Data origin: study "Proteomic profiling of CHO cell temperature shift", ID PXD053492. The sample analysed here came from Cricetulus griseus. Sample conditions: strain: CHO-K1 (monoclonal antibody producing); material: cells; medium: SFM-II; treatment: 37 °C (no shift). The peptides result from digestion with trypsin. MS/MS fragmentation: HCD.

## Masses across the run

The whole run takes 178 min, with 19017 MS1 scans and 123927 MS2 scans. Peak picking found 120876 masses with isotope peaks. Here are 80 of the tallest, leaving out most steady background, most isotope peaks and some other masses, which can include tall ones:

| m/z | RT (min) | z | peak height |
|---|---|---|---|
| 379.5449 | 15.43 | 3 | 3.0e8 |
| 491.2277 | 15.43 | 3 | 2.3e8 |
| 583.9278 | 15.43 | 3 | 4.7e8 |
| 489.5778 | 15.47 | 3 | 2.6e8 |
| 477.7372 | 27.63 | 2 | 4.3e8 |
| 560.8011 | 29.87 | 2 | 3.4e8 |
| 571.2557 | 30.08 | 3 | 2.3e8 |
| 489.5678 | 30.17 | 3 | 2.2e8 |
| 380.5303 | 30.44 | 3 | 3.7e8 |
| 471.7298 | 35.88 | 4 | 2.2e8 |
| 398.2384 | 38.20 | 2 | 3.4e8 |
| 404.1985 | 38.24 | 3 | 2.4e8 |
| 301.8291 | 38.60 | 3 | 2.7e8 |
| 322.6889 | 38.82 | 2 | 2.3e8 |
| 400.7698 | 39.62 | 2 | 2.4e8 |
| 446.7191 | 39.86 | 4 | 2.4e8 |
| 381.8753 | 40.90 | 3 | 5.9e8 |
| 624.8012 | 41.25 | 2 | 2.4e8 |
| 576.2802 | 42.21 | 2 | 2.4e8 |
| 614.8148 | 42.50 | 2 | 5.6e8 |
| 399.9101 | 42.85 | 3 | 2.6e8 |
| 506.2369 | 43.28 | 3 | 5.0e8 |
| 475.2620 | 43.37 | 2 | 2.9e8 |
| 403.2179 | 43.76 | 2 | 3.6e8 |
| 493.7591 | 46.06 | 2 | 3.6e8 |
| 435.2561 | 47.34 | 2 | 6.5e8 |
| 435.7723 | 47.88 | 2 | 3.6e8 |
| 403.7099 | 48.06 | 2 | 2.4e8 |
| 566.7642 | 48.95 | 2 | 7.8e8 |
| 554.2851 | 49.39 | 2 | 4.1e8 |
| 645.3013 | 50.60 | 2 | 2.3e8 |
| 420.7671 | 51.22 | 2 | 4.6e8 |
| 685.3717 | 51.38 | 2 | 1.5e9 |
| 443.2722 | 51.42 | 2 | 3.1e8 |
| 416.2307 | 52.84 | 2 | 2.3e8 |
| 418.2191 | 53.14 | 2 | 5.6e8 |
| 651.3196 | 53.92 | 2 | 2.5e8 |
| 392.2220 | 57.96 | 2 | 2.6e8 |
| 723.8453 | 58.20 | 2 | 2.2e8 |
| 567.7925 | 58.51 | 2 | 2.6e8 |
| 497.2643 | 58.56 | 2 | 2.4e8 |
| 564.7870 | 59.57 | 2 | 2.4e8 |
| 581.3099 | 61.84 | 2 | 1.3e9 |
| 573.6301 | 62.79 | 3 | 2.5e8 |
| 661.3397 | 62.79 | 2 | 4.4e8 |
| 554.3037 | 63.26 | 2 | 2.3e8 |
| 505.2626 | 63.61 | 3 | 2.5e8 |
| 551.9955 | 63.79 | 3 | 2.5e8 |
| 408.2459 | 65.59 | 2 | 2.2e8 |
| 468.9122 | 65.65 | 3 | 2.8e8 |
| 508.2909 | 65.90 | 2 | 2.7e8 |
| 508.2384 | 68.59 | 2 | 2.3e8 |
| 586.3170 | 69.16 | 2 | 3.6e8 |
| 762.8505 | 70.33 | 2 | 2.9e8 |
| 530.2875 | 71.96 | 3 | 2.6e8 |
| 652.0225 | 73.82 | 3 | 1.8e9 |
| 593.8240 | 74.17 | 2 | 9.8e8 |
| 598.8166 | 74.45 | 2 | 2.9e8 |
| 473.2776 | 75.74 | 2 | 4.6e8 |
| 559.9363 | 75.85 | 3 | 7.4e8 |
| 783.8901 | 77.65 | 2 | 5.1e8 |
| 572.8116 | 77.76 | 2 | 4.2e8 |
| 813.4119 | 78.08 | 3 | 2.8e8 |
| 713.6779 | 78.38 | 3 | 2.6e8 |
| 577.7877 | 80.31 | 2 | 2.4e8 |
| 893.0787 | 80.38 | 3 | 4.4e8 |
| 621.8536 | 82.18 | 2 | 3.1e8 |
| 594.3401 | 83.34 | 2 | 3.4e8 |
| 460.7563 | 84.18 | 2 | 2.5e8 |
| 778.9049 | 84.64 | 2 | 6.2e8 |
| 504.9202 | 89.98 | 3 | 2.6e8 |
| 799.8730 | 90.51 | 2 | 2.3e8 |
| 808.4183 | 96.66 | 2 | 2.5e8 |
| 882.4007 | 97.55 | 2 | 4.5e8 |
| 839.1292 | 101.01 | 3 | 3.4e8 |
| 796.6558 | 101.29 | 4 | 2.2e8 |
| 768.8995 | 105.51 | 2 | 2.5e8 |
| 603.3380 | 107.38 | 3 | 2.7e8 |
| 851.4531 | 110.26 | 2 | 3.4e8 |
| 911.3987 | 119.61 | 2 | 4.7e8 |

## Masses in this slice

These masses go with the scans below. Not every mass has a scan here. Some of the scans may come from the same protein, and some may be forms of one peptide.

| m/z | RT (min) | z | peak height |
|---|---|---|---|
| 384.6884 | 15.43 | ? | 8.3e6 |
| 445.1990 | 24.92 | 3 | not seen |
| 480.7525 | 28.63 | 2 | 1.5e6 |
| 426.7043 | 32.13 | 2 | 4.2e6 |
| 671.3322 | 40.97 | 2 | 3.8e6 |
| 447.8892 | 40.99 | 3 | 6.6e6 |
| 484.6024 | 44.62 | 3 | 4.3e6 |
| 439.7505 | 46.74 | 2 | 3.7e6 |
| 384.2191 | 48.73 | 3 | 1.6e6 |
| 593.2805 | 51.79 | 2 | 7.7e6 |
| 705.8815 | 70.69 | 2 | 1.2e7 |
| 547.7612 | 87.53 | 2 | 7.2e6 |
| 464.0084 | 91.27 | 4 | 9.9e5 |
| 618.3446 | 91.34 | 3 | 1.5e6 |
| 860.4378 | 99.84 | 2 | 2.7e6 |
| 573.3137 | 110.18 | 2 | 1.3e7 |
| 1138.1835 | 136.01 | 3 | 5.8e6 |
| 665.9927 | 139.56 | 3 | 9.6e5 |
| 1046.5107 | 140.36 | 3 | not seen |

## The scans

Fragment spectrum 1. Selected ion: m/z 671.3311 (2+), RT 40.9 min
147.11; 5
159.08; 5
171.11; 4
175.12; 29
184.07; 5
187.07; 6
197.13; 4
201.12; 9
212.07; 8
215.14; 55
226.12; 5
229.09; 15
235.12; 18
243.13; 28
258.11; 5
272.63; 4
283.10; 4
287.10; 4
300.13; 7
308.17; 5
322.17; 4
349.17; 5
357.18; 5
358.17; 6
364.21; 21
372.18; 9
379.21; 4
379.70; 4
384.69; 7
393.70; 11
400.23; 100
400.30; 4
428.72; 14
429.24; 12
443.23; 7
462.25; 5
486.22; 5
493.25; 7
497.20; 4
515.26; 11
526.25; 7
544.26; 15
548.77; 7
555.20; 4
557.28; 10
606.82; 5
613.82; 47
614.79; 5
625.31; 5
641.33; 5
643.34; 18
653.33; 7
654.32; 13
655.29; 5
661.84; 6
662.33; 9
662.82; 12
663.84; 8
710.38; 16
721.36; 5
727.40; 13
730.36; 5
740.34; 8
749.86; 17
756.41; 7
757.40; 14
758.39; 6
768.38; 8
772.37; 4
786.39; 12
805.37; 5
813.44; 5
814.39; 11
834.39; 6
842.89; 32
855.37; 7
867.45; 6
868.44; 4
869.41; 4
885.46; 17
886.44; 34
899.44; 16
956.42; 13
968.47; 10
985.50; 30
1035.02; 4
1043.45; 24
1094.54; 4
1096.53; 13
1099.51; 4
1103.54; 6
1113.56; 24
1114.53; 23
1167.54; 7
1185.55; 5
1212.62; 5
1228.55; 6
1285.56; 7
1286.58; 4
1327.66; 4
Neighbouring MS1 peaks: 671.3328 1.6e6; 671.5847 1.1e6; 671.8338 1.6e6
Rank 1: DLQEEPAPMRR 99%
From: Leucine-rich PPR motif-containing protein, mitochondrial (Lrpprc, G3GV47)
Peak assignments: y1 (175.12); a2 (201.12); b3 (357.18); y6^2 (364.21); y7^2 (428.72); y3 (462.25); b4 (486.22); y8^2 (493.25); y9-17^2 (548.77); y9^2 (557.28); y10^2 (613.82); parent-18^2 (662.33); parent-17^2 (662.82); y6-17 (710.38); y6 (727.40); y8-17 (968.47); y8 (985.50); y9-17 (1096.53); y9 (1113.56); b10 (1167.54)
Another precursor seems to contribute: NNASTDYDLSDK (2+, m/z 671.79): y1 (147.11); b2 (229.09); b3 (300.13); y3 (349.17); y6 (740.34); y7 (855.37); y8 (956.42); y9 (1043.45)

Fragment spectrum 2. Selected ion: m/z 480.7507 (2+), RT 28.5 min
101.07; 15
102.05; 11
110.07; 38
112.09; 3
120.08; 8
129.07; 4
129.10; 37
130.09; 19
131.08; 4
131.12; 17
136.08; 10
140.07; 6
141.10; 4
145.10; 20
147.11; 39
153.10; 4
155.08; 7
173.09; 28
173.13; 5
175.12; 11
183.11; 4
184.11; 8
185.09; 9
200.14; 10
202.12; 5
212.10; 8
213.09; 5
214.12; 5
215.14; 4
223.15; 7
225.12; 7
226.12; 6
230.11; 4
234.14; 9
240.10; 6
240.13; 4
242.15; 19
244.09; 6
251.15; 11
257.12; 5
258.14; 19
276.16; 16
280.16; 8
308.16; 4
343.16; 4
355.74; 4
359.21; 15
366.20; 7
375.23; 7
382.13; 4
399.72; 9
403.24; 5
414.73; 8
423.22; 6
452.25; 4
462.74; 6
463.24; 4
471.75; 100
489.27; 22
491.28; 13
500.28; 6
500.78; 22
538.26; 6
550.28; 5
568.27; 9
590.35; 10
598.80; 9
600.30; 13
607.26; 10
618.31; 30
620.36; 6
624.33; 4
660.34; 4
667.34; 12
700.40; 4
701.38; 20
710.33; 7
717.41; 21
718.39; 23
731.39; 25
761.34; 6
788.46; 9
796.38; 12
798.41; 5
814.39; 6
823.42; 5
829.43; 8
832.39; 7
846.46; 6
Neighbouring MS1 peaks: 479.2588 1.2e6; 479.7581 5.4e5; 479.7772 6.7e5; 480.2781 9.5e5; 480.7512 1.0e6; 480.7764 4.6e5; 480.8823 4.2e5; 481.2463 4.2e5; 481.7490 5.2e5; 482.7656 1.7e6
Rank 1: QTLENVEK 99%
From: Leucine-rich PPR motif-containing protein, mitochondrial (Lrpprc, G3GV47)
Peak assignments: a1 (101.07); E immonium (102.05); y1-18 (129.10); y1-17 (130.09); y1 (147.11); a2 (202.12); b2-18 (212.10); b2-17 (213.09); b2 (230.11); y2-18 (258.14); y2 (276.16); y6^2 (366.20); y3 (375.23); parent-18^2 (471.75); y4 (489.27); b5-18 (568.27); y5-18 (600.30); y5 (618.31); b6-18 (667.34); y6 (731.39); b7-18 (796.38); b7 (814.39)

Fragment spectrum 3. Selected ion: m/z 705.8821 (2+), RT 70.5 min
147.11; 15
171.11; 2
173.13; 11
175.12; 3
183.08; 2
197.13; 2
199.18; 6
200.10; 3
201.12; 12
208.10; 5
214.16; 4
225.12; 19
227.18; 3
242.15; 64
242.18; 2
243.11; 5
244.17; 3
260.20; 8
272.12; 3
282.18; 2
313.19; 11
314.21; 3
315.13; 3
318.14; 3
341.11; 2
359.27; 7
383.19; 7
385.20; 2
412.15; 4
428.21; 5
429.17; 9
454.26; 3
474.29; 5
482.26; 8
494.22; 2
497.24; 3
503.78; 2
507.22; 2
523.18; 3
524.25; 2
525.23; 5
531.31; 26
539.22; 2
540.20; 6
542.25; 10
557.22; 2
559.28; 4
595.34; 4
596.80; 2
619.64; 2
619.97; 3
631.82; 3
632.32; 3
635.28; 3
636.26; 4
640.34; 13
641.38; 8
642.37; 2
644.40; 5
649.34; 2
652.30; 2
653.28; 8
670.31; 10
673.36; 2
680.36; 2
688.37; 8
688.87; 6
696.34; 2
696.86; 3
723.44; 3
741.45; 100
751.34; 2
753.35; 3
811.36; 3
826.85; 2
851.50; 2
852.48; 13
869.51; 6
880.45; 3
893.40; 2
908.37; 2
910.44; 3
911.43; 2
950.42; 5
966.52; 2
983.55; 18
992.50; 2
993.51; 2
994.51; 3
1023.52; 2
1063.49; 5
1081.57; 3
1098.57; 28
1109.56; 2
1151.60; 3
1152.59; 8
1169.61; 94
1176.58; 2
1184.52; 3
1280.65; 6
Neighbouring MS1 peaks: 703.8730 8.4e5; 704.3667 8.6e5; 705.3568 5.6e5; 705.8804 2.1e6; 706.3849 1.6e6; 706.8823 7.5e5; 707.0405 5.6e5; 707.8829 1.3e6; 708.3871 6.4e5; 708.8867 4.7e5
Rank 1: LQADNQPIGDVLK 99%
From: Leucine-rich PPR motif-containing protein, mitochondrial (Lrpprc, G3GV47)
Peak assignments: y1 (147.11); internal IG (171.11); internal QA (200.10); a2 (214.16); b2-17 (225.12); b2 (242.15); internal NQ (243.11); y2 (260.20); internal GDV (272.12); b3 (313.19); internal QAD (315.13); y3 (359.27); internal PIGD (383.19); internal IGDV (385.20); b4 (428.21); internal QADN (429.17); y4 (474.29); internal PIGDV (482.26); b5-18 (524.25); b5-17 (525.23); y5 (531.31); b5 (542.25); internal PIGDVL (595.34); y12-18^2 (640.34); y6 (644.40); y12^2 (649.34); b6-18 (652.30); b6-17 (653.28); b6 (670.31); y7-18 (723.44); y7 (741.45); y8-18 (851.50); y8-17 (852.48); y8 (869.51); b8 (880.45); y9-17 (966.52); y9 (983.55); y10 (1098.57); y11-18 (1151.60); y11-17 (1152.59); y11 (1169.61); y12-17 (1280.65)

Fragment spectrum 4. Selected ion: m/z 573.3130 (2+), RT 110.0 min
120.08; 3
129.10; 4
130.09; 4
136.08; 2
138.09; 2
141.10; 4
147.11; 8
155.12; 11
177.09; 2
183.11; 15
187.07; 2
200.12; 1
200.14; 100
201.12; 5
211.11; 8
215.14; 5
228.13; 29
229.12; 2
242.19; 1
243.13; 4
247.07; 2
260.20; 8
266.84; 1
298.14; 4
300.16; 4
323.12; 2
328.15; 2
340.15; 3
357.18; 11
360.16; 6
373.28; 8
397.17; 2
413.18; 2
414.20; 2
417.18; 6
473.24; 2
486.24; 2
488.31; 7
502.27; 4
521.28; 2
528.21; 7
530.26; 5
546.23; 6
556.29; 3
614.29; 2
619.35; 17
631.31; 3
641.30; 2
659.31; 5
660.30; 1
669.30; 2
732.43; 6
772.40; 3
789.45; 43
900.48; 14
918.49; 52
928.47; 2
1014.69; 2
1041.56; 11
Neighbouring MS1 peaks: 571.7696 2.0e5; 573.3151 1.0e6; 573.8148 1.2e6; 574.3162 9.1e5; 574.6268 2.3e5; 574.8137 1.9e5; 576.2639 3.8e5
Rank 1: NLEGIMDILK 99%
From: Leucine-rich PPR motif-containing protein, mitochondrial (Lrpprc, G3GV47)
Peak assignments: y1-18 (129.10); y1-17 (130.09); y1 (147.11); internal EG (187.07); a2 (200.14); internal DI-28 (201.12); b2-17 (211.11); internal LE-28 (215.14); b2 (228.13); internal DI (229.12); y2-18 (242.19); internal LE (243.13); internal MD (247.07); y2 (260.20); internal LEG (300.16); b3-17 (340.15); b3 (357.18); internal IMD (360.16); y3 (373.28); b4-17 (397.17); b4 (414.20); internal GIMD (417.18); internal IMDI (473.24); y4 (488.31); y5 (619.35); b6-17 (641.30); y6 (732.43); y7 (789.45); y8-18 (900.48); y8 (918.49)

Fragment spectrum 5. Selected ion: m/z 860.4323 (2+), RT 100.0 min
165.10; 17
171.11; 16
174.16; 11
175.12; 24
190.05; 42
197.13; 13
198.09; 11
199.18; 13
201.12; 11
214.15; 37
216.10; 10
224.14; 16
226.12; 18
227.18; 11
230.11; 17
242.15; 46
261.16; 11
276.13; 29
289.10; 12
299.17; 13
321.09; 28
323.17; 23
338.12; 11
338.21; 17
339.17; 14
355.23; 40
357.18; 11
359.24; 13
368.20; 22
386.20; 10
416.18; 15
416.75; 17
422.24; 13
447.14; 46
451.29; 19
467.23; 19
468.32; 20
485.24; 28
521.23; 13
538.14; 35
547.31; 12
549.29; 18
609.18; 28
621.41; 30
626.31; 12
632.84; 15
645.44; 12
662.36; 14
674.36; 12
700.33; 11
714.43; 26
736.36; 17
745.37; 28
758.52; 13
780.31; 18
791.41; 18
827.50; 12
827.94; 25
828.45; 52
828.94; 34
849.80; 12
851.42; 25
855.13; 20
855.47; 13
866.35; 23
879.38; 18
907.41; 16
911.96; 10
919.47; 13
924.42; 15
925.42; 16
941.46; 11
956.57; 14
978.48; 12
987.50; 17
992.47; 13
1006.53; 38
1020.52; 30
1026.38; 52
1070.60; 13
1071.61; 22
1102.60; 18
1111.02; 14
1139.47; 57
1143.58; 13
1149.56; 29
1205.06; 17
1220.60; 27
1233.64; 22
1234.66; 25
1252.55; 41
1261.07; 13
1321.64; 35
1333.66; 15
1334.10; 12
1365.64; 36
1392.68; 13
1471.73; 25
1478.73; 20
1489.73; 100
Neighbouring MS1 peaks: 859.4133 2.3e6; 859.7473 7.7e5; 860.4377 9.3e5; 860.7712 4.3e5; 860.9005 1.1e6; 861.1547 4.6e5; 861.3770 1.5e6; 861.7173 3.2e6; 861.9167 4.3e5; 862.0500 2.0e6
Rank 1: QLILLLC(+57.02)SEENMEK 99%
From: Leucine-rich PPR motif-containing protein, mitochondrial (Lrpprc, G3GV47)
Peak assignments: a2 (214.15); b2-18 (224.14); b2 (242.15); b3-17 (338.21); b3 (355.23); b4-17 (451.29); b4 (468.32); y4 (521.23); parent-18^2 (851.42); y7 (866.35); y8 (1026.38); b9 (1070.60); y9 (1139.47); y10 (1252.55); y11 (1365.64); y12 (1478.73)

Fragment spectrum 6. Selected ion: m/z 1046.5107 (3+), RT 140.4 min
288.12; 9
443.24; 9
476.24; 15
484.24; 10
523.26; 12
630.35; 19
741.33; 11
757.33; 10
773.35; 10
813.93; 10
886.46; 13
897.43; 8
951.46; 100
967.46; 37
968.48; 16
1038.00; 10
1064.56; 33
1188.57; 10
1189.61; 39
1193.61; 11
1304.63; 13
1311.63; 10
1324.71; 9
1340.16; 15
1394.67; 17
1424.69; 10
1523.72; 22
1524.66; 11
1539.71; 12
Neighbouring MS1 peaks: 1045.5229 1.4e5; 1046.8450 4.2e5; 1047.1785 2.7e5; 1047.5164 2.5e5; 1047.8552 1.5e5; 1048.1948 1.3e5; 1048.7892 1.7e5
Rank 1: SEAM(+15.99)NGNLQNILSLLESNELPLSMNSFR 90%
From: Leucine-rich PPR motif-containing protein, mitochondrial (Lrpprc, G3GV47)
Peak assignments: b3 (288.12); y8^2 (476.24); y4 (523.26); y6 (741.33); y8 (951.46); y9 (1064.56); y10 (1193.61); y12 (1394.67); y13 (1523.72)

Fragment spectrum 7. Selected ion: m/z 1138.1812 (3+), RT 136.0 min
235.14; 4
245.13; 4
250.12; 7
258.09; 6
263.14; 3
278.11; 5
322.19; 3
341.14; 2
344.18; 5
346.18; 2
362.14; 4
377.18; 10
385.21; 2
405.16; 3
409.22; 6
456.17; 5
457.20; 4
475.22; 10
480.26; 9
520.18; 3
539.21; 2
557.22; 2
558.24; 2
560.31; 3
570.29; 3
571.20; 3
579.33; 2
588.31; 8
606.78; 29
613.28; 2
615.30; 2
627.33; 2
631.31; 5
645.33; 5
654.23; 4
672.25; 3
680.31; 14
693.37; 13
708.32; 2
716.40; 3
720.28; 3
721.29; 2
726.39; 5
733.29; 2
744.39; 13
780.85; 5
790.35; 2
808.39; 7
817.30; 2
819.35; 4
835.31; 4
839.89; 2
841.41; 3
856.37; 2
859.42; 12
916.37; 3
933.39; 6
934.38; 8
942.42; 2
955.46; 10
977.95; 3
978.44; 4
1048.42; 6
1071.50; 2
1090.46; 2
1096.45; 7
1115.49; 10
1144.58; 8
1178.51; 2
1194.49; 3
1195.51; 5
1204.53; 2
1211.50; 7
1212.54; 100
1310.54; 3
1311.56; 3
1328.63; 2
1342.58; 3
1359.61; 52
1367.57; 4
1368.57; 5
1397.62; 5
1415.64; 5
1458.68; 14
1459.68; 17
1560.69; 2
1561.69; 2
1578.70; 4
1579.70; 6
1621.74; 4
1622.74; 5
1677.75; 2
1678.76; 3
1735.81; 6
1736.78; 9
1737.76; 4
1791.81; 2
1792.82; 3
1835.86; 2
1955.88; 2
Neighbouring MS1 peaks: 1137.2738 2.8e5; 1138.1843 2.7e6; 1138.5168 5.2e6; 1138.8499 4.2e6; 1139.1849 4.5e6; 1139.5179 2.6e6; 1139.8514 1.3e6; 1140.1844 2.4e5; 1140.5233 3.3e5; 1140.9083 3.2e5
Rank 1: IMTELGVDPDQDTYVNYVFPC(+57.02)FDNVASFR 99%
From: Leucine-rich PPR motif-containing protein, mitochondrial (Lrpprc, G3GV47)
Peak assignments: internal YV-28 (235.14); b2 (245.13); internal NY-28 (250.12); internal PC(+57.02) (258.09); internal YV (263.14); internal NY (278.11); y2 (322.19); internal PDQ (341.14); internal TEL (344.18); b3 (346.18); internal MTE (362.14); internal YVN (377.18); internal LGVD (385.21); internal FPC(+57.02) (405.16); y3 (409.22); internal DPDQ (456.17); b4 (475.22); y4 (480.26); internal PC(+57.02)FD (520.18); internal PDQDT (557.22); a5 (560.31); b5-18 (570.29); y5 (579.33); b5 (588.31); y10^2 (606.78); b6 (645.33); y11^2 (680.31); y6 (693.37); a7 (716.40); internal PDQDTY (720.28); b7-18 (726.39); b7 (744.39); y7 (808.39); b8-18 (841.41); b8 (859.42); y8 (955.46); b10 (1071.50); y9 (1115.49); y10-17 (1195.51); y10 (1212.54); y11-17 (1342.58); y11 (1359.61); b13-18 (1397.62); b13 (1415.64); y12 (1458.68); y12 isotope (1459.68); b14-18 (1560.69); b14-18 isotope (1561.69); b14 (1578.70); b14 isotope (1579.70); y13 (1621.74); y13 isotope (1622.74); b15 (1677.75); b15 isotope (1678.76); b16 (1791.81); b16 isotope (1792.82)

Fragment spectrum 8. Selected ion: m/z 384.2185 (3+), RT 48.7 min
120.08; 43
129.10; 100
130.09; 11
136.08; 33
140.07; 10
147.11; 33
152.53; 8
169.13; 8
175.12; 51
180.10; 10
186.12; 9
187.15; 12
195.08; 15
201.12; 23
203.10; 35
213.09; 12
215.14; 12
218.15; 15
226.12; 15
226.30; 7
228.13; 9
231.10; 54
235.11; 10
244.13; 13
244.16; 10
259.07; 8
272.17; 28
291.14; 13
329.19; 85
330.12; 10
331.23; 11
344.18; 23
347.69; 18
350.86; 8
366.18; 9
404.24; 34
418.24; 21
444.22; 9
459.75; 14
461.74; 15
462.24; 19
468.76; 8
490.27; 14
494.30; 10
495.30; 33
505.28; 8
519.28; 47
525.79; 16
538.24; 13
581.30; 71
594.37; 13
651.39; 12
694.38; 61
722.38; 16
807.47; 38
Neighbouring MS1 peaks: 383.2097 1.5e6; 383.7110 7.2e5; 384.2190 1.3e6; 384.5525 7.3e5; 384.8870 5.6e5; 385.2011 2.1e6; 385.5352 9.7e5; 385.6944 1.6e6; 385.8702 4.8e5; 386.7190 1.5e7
Rank 1: ITELLYKDR 99%
From: Leucine-rich PPR motif-containing protein, mitochondrial (Lrpprc, G3GV47)
Peak assignments: Y immonium (136.08); y1 (175.12); a2 (187.15); b2 (215.14); b3 (344.18); y6^2 (404.24); y3 (418.24); y7-18^2 (459.75); y7^2 (468.76); y8^2 (519.28); y4 (581.30); y5 (694.38); y6 (807.47)

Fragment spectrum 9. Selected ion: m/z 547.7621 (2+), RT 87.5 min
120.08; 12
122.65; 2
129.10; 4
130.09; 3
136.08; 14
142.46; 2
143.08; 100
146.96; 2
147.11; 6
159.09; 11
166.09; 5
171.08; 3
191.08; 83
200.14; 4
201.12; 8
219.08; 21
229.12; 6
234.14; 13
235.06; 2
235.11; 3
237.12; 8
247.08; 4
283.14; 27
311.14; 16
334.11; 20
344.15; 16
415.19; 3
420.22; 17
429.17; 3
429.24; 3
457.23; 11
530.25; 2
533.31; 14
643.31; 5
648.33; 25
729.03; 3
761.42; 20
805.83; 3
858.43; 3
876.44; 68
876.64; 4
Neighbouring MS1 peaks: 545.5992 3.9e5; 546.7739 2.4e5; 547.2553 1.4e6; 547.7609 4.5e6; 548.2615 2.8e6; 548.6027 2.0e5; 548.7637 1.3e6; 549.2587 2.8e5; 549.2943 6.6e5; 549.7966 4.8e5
Rank 1: SMDIDLWSK 99%
From: Leucine-rich PPR motif-containing protein, mitochondrial (Lrpprc, G3GV47)
Peak assignments: y1-18 (129.10); y1-17 (130.09); y1 (147.11); W immonium (159.09); a2 (191.08); internal DI-28 (201.12); b2 (219.08); internal DI (229.12); y2 (234.14); internal MD (247.08); b3 (334.11); internal DID (344.15); y3 (420.22); internal DIDL (457.23); y4 (533.31); y5 (648.33); y6 (761.42); y7-18 (858.43); y7 (876.44)

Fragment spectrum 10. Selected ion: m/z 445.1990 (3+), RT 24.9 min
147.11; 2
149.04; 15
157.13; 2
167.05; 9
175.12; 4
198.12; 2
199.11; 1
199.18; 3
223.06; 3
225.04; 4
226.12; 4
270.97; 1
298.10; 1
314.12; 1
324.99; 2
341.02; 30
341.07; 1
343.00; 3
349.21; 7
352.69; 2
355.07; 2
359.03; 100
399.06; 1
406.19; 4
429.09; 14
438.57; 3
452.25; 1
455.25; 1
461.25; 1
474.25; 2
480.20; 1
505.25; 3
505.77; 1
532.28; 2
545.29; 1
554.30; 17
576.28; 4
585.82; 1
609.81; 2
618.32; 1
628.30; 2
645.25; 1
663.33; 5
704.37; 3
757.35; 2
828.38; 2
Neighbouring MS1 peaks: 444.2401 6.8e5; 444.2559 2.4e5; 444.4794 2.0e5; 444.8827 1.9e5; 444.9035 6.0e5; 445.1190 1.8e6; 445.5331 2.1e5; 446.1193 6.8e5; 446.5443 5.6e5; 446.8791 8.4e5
Rank 1: HC(+57.02)VTM(+15.99)NTPTEK 90%
From: Leucine-rich PPR motif-containing protein, mitochondrial (Lrpprc, G3GV47)
Peak assignments: y1 (147.11); b2 (298.10); b5-18^2 (314.12); y4 (474.25); b4-18 (480.20); b5 (645.25)
Another precursor seems to contribute: LRGGEDEAVC(+57.02)AR (3+, m/z 444.88): y1 (175.12); y3 (406.19); y4 (505.25); b6 (628.30); b7 (757.35); b8 (828.38)

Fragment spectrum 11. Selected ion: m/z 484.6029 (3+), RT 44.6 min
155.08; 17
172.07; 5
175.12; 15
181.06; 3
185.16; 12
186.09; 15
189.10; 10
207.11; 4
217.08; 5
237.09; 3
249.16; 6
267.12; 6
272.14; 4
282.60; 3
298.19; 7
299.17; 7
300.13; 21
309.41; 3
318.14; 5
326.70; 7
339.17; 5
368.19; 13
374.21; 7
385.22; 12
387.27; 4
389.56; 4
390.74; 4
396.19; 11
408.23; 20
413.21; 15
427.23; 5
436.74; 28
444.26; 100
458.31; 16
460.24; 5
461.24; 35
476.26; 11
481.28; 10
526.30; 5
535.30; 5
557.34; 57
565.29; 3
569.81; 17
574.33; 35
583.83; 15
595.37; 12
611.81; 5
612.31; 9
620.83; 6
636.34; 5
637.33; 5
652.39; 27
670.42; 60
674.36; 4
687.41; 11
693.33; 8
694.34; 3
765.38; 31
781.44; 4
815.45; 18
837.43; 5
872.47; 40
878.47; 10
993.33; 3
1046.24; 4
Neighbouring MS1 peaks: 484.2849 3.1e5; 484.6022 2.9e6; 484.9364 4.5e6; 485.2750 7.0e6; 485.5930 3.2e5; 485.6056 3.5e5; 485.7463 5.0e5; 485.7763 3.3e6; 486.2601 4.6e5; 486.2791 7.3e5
Rank 1: AGGKPPAGELLSQAR 99%
From: Leucine-rich PPR motif-containing protein, mitochondrial (Lrpprc, G3GV47)
Peak assignments: y1 (175.12); b3 (186.09); y3 (374.21); y4 (461.24); y11^2 (569.81); y5 (574.33); b8 (636.34); y6 (687.41); b9 (765.38); b10 (878.47)

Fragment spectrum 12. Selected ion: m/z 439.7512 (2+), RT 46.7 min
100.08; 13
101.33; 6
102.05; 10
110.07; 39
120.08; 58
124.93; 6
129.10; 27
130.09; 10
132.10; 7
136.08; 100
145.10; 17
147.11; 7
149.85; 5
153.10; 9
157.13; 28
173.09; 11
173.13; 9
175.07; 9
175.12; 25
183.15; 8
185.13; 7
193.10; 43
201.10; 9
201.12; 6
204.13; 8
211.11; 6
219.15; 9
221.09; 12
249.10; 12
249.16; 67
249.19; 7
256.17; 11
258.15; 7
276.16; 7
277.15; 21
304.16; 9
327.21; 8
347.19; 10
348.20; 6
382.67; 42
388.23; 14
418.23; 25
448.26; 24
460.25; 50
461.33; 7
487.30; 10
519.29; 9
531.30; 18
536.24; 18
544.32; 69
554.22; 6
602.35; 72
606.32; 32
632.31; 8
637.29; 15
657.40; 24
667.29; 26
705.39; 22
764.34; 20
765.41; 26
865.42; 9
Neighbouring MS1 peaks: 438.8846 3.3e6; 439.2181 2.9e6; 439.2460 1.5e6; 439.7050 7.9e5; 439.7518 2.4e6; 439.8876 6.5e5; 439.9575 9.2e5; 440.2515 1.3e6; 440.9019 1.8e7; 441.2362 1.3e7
Rank 1: LYAIAAEK 99%
From: Leucine-rich PPR motif-containing protein, mitochondrial (Lrpprc, G3GV47)
Peak assignments: E immonium (102.05); y1-18 (129.10); y1-17 (130.09); Y immonium (136.08); y1 (147.11); y4-17^2 (201.10); a2 (249.16); internal AIA (256.17); y2-18 (258.15); y2 (276.16); b2 (277.15); internal AIAA (327.21); y3 (347.19); y4 (418.23); y6 (602.35)
Another precursor seems to contribute: GYIGVVNR (2+, m/z 439.25): y1 (175.12); b2 (221.09); y3 (388.23); y4 (487.30); y5 (544.32); y6 (657.40)

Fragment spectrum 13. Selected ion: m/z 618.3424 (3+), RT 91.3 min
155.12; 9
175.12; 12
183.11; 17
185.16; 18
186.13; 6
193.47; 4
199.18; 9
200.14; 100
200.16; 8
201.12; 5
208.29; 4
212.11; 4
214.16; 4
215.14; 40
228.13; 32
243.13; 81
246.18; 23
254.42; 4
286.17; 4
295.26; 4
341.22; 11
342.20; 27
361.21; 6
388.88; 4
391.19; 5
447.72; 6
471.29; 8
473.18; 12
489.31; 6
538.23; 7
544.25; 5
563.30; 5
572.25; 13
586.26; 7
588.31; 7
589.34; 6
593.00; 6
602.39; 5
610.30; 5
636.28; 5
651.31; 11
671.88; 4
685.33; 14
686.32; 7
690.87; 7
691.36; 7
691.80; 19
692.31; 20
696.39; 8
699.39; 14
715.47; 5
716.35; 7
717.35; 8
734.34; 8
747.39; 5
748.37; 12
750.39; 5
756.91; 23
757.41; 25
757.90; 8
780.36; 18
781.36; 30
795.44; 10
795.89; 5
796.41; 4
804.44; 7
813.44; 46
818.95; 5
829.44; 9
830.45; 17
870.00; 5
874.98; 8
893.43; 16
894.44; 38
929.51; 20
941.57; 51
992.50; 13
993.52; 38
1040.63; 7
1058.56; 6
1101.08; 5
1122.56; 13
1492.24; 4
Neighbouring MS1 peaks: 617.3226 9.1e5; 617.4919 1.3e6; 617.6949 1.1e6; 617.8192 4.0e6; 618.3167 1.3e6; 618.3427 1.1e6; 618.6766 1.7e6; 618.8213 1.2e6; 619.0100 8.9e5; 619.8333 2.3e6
Rank 1: NLLDGYHVPELIKDVK 99%
From: Leucine-rich PPR motif-containing protein, mitochondrial (Lrpprc, G3GV47)
Peak assignments: a2 (200.14); b2 (228.13); y2 (246.18); b3 (341.22); internal LLD (342.20); y3 (361.21); b8-18^2 (447.72); y8^2 (471.29); internal DGYH (473.18); y4 (489.31); y10^2 (589.34); y5 (602.39); y12-17^2 (690.87); y12^2 (699.39); y6 (715.47); y13^2 (756.91); y13^2 isotope (757.41); b14^2 (804.44); y14^2 (813.44); y15^2 (870.00); b8-18 (894.44); y8 (941.57); y9 (1040.63)

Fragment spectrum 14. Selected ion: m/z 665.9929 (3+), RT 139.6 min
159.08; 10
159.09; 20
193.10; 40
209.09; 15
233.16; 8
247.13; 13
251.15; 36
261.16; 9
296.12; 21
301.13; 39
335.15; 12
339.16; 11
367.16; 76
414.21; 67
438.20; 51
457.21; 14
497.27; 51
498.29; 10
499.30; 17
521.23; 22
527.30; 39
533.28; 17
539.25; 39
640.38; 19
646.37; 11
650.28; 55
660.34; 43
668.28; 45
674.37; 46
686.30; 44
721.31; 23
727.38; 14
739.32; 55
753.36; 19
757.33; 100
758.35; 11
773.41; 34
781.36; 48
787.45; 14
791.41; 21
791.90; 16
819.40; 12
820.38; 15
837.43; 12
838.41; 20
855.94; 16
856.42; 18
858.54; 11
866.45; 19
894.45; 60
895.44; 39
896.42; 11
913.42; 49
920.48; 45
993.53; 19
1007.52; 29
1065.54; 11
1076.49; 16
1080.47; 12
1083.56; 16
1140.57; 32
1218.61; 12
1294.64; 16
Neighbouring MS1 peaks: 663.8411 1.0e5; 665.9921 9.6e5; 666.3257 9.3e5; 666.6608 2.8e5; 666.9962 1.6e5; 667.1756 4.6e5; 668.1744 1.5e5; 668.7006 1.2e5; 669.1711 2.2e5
Rank 1: EPSAATEAVGYFLYHLID 99%
From: Leucine-rich PPR motif-containing protein, mitochondrial (Lrpprc, G3GV47)
Peak assignments: internal SA (159.08); b2-18 (209.09); internal FL-28 (233.16); y2 (247.13); internal HL (251.15); internal FL (261.16); b3-18 (296.12); internal YH (301.13); b4-18 (367.16); internal LYH (414.21); b5-18 (438.20); y4 (497.27); internal LYHL (527.30); y8-18^2 (533.28); b6-18 (539.25); y5 (660.34); b7-18 (668.28); b7 (686.30); b8-18 (739.32); b8 (757.33); y6 (773.41); b10 (913.42); y7 (920.48); y8-18 (1065.54); b11 (1076.49); y8 (1083.56); y9 (1140.57)

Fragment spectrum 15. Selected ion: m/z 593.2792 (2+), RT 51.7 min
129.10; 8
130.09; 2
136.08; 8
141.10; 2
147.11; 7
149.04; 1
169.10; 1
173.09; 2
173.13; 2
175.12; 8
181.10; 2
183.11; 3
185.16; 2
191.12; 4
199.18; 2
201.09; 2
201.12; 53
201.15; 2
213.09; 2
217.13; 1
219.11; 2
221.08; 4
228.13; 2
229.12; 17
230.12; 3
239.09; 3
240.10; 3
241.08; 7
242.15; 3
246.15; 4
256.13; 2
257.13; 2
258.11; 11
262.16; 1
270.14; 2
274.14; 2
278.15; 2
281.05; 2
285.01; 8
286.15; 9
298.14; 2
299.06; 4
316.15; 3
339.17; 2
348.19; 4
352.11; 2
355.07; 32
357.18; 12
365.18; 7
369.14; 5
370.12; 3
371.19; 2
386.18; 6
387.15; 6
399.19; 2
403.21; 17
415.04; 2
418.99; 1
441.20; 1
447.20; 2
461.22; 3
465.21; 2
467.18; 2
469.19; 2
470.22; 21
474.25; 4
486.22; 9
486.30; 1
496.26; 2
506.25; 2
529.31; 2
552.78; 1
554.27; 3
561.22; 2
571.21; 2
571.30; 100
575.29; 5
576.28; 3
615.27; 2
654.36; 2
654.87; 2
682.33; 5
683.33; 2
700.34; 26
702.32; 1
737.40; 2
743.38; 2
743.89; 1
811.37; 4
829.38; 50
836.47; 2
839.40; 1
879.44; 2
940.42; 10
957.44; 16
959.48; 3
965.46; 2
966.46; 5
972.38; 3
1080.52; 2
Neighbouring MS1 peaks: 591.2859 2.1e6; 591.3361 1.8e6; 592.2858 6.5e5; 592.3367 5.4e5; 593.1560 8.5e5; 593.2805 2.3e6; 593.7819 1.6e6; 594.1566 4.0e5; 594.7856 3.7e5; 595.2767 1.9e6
Relative to scan 1, this peptide measures about 156.10 Da lighter. Shared peaks include scan 1's b3, b4 and y1. Moved by the same mass, divided by the ion's charge: scan 1's y6 to 571.30 (y5 here), y6^2 to 286.15 (y5^2 here), y8 to 829.38 (y7 here), y9 to 957.44 (y8 here).
Rank 1: DLQEEPAPMR 99%
From: Leucine-rich PPR motif-containing protein, mitochondrial (Lrpprc, G3GV47)
Peak assignments: internal PA-28 (141.10); internal PA (169.10); y1 (175.12); a2 (201.12); b2 (229.12); internal QE-18 (240.10); internal LQ (242.15); internal QE (258.11); y5^2 (286.15); internal EPA (298.14); b3-18 (339.17); b3 (357.18); internal LQE (371.19); y3-17 (386.18); y3 (403.21); b4-17 (469.19); y8-18^2 (470.22); y4 (474.25); b4 (486.22); y5-17 (554.27); y5 (571.30); b5 (615.27); y6-18 (682.33); y6 (700.34); y7-18 (811.37); y7 (829.38); y8-17 (940.42); y8 (957.44)

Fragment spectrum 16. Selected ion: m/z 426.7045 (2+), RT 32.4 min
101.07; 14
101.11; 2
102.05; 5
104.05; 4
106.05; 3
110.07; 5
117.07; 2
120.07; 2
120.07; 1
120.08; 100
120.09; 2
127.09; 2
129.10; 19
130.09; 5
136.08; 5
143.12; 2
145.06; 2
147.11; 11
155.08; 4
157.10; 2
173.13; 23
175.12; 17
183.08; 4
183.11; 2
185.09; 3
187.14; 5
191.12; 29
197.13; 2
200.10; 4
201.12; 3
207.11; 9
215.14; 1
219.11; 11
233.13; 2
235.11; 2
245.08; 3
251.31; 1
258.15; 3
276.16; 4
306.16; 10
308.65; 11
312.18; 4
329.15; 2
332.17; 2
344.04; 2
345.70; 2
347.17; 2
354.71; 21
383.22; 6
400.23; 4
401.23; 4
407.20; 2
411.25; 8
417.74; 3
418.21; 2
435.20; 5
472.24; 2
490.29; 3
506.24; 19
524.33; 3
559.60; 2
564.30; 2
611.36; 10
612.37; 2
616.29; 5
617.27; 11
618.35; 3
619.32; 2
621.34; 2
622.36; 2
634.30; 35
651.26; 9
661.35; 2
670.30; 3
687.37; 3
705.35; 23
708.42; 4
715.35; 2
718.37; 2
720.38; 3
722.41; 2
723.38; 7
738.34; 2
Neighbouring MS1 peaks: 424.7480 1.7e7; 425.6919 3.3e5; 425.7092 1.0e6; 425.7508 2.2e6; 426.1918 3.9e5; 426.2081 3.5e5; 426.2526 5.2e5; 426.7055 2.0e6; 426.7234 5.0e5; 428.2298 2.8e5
Rank 1: FAQAEMR 99%
From: Leucine-rich PPR motif-containing protein, mitochondrial (Lrpprc, G3GV47)
Peak assignments: Q immonium (101.07); E immonium (102.05); M immonium (104.05); F immonium (120.08); y1 (175.12); a2 (191.12); internal AQ (200.10); b2 (219.11); y2 (306.16); y5-18^2 (308.65); internal QAE (329.15); b3 (347.17); y3 (435.20); y4 (506.24); y5-18 (616.29); y5-17 (617.27); y5 (634.30)

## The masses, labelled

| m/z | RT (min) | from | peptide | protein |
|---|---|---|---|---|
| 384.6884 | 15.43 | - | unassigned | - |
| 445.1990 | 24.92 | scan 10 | HC(+57.02)VTM(+15.99)NTPTEK | Lrpprc |
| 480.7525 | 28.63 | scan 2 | QTLENVEK | Lrpprc |
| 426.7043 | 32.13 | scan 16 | FAQAEMR | Lrpprc |
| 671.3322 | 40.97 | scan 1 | DLQEEPAPMRR | Lrpprc |
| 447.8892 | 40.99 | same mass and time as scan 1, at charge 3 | DLQEEPAPMRR | Lrpprc |
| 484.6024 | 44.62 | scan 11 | AGGKPPAGELLSQAR | Lrpprc |
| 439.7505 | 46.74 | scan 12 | LYAIAAEK | Lrpprc |
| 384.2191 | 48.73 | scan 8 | ITELLYKDR | Lrpprc |
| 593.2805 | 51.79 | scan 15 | DLQEEPAPMR | Lrpprc |
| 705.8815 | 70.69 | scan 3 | LQADNQPIGDVLK | Lrpprc |
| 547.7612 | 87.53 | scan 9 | SMDIDLWSK | Lrpprc |
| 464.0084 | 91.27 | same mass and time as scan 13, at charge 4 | NLLDGYHVPELIKDVK | Lrpprc |
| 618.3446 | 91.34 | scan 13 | NLLDGYHVPELIKDVK | Lrpprc |
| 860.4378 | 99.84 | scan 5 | QLILLLC(+57.02)SEENMEK | Lrpprc |
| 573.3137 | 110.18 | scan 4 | NLEGIMDILK | Lrpprc |
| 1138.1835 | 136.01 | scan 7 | IMTELGVDPDQDTYVNYVFPC(+57.02)FDNVASFR | Lrpprc |
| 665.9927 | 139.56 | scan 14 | EPSAATEAVGYFLYHLID | Lrpprc |
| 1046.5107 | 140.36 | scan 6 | SEAM(+15.99)NGNLQNILSLLESNELPLSMNSFR | Lrpprc |

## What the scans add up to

- Scans 1, 2, 3, 4, 5, 6, 7, 8, 9, 10, 11, 12, 13, 14, 15 and 16: 16 peptides of Leucine-rich PPR motif-containing protein, mitochondrial (Lrpprc, G3GV47). These scans cover residues 43-65, 67-77, 287-294, 378-388, 453-491, 506-540, 550-567, 572-589, 627-642 and 670-696 of its 1392 residues.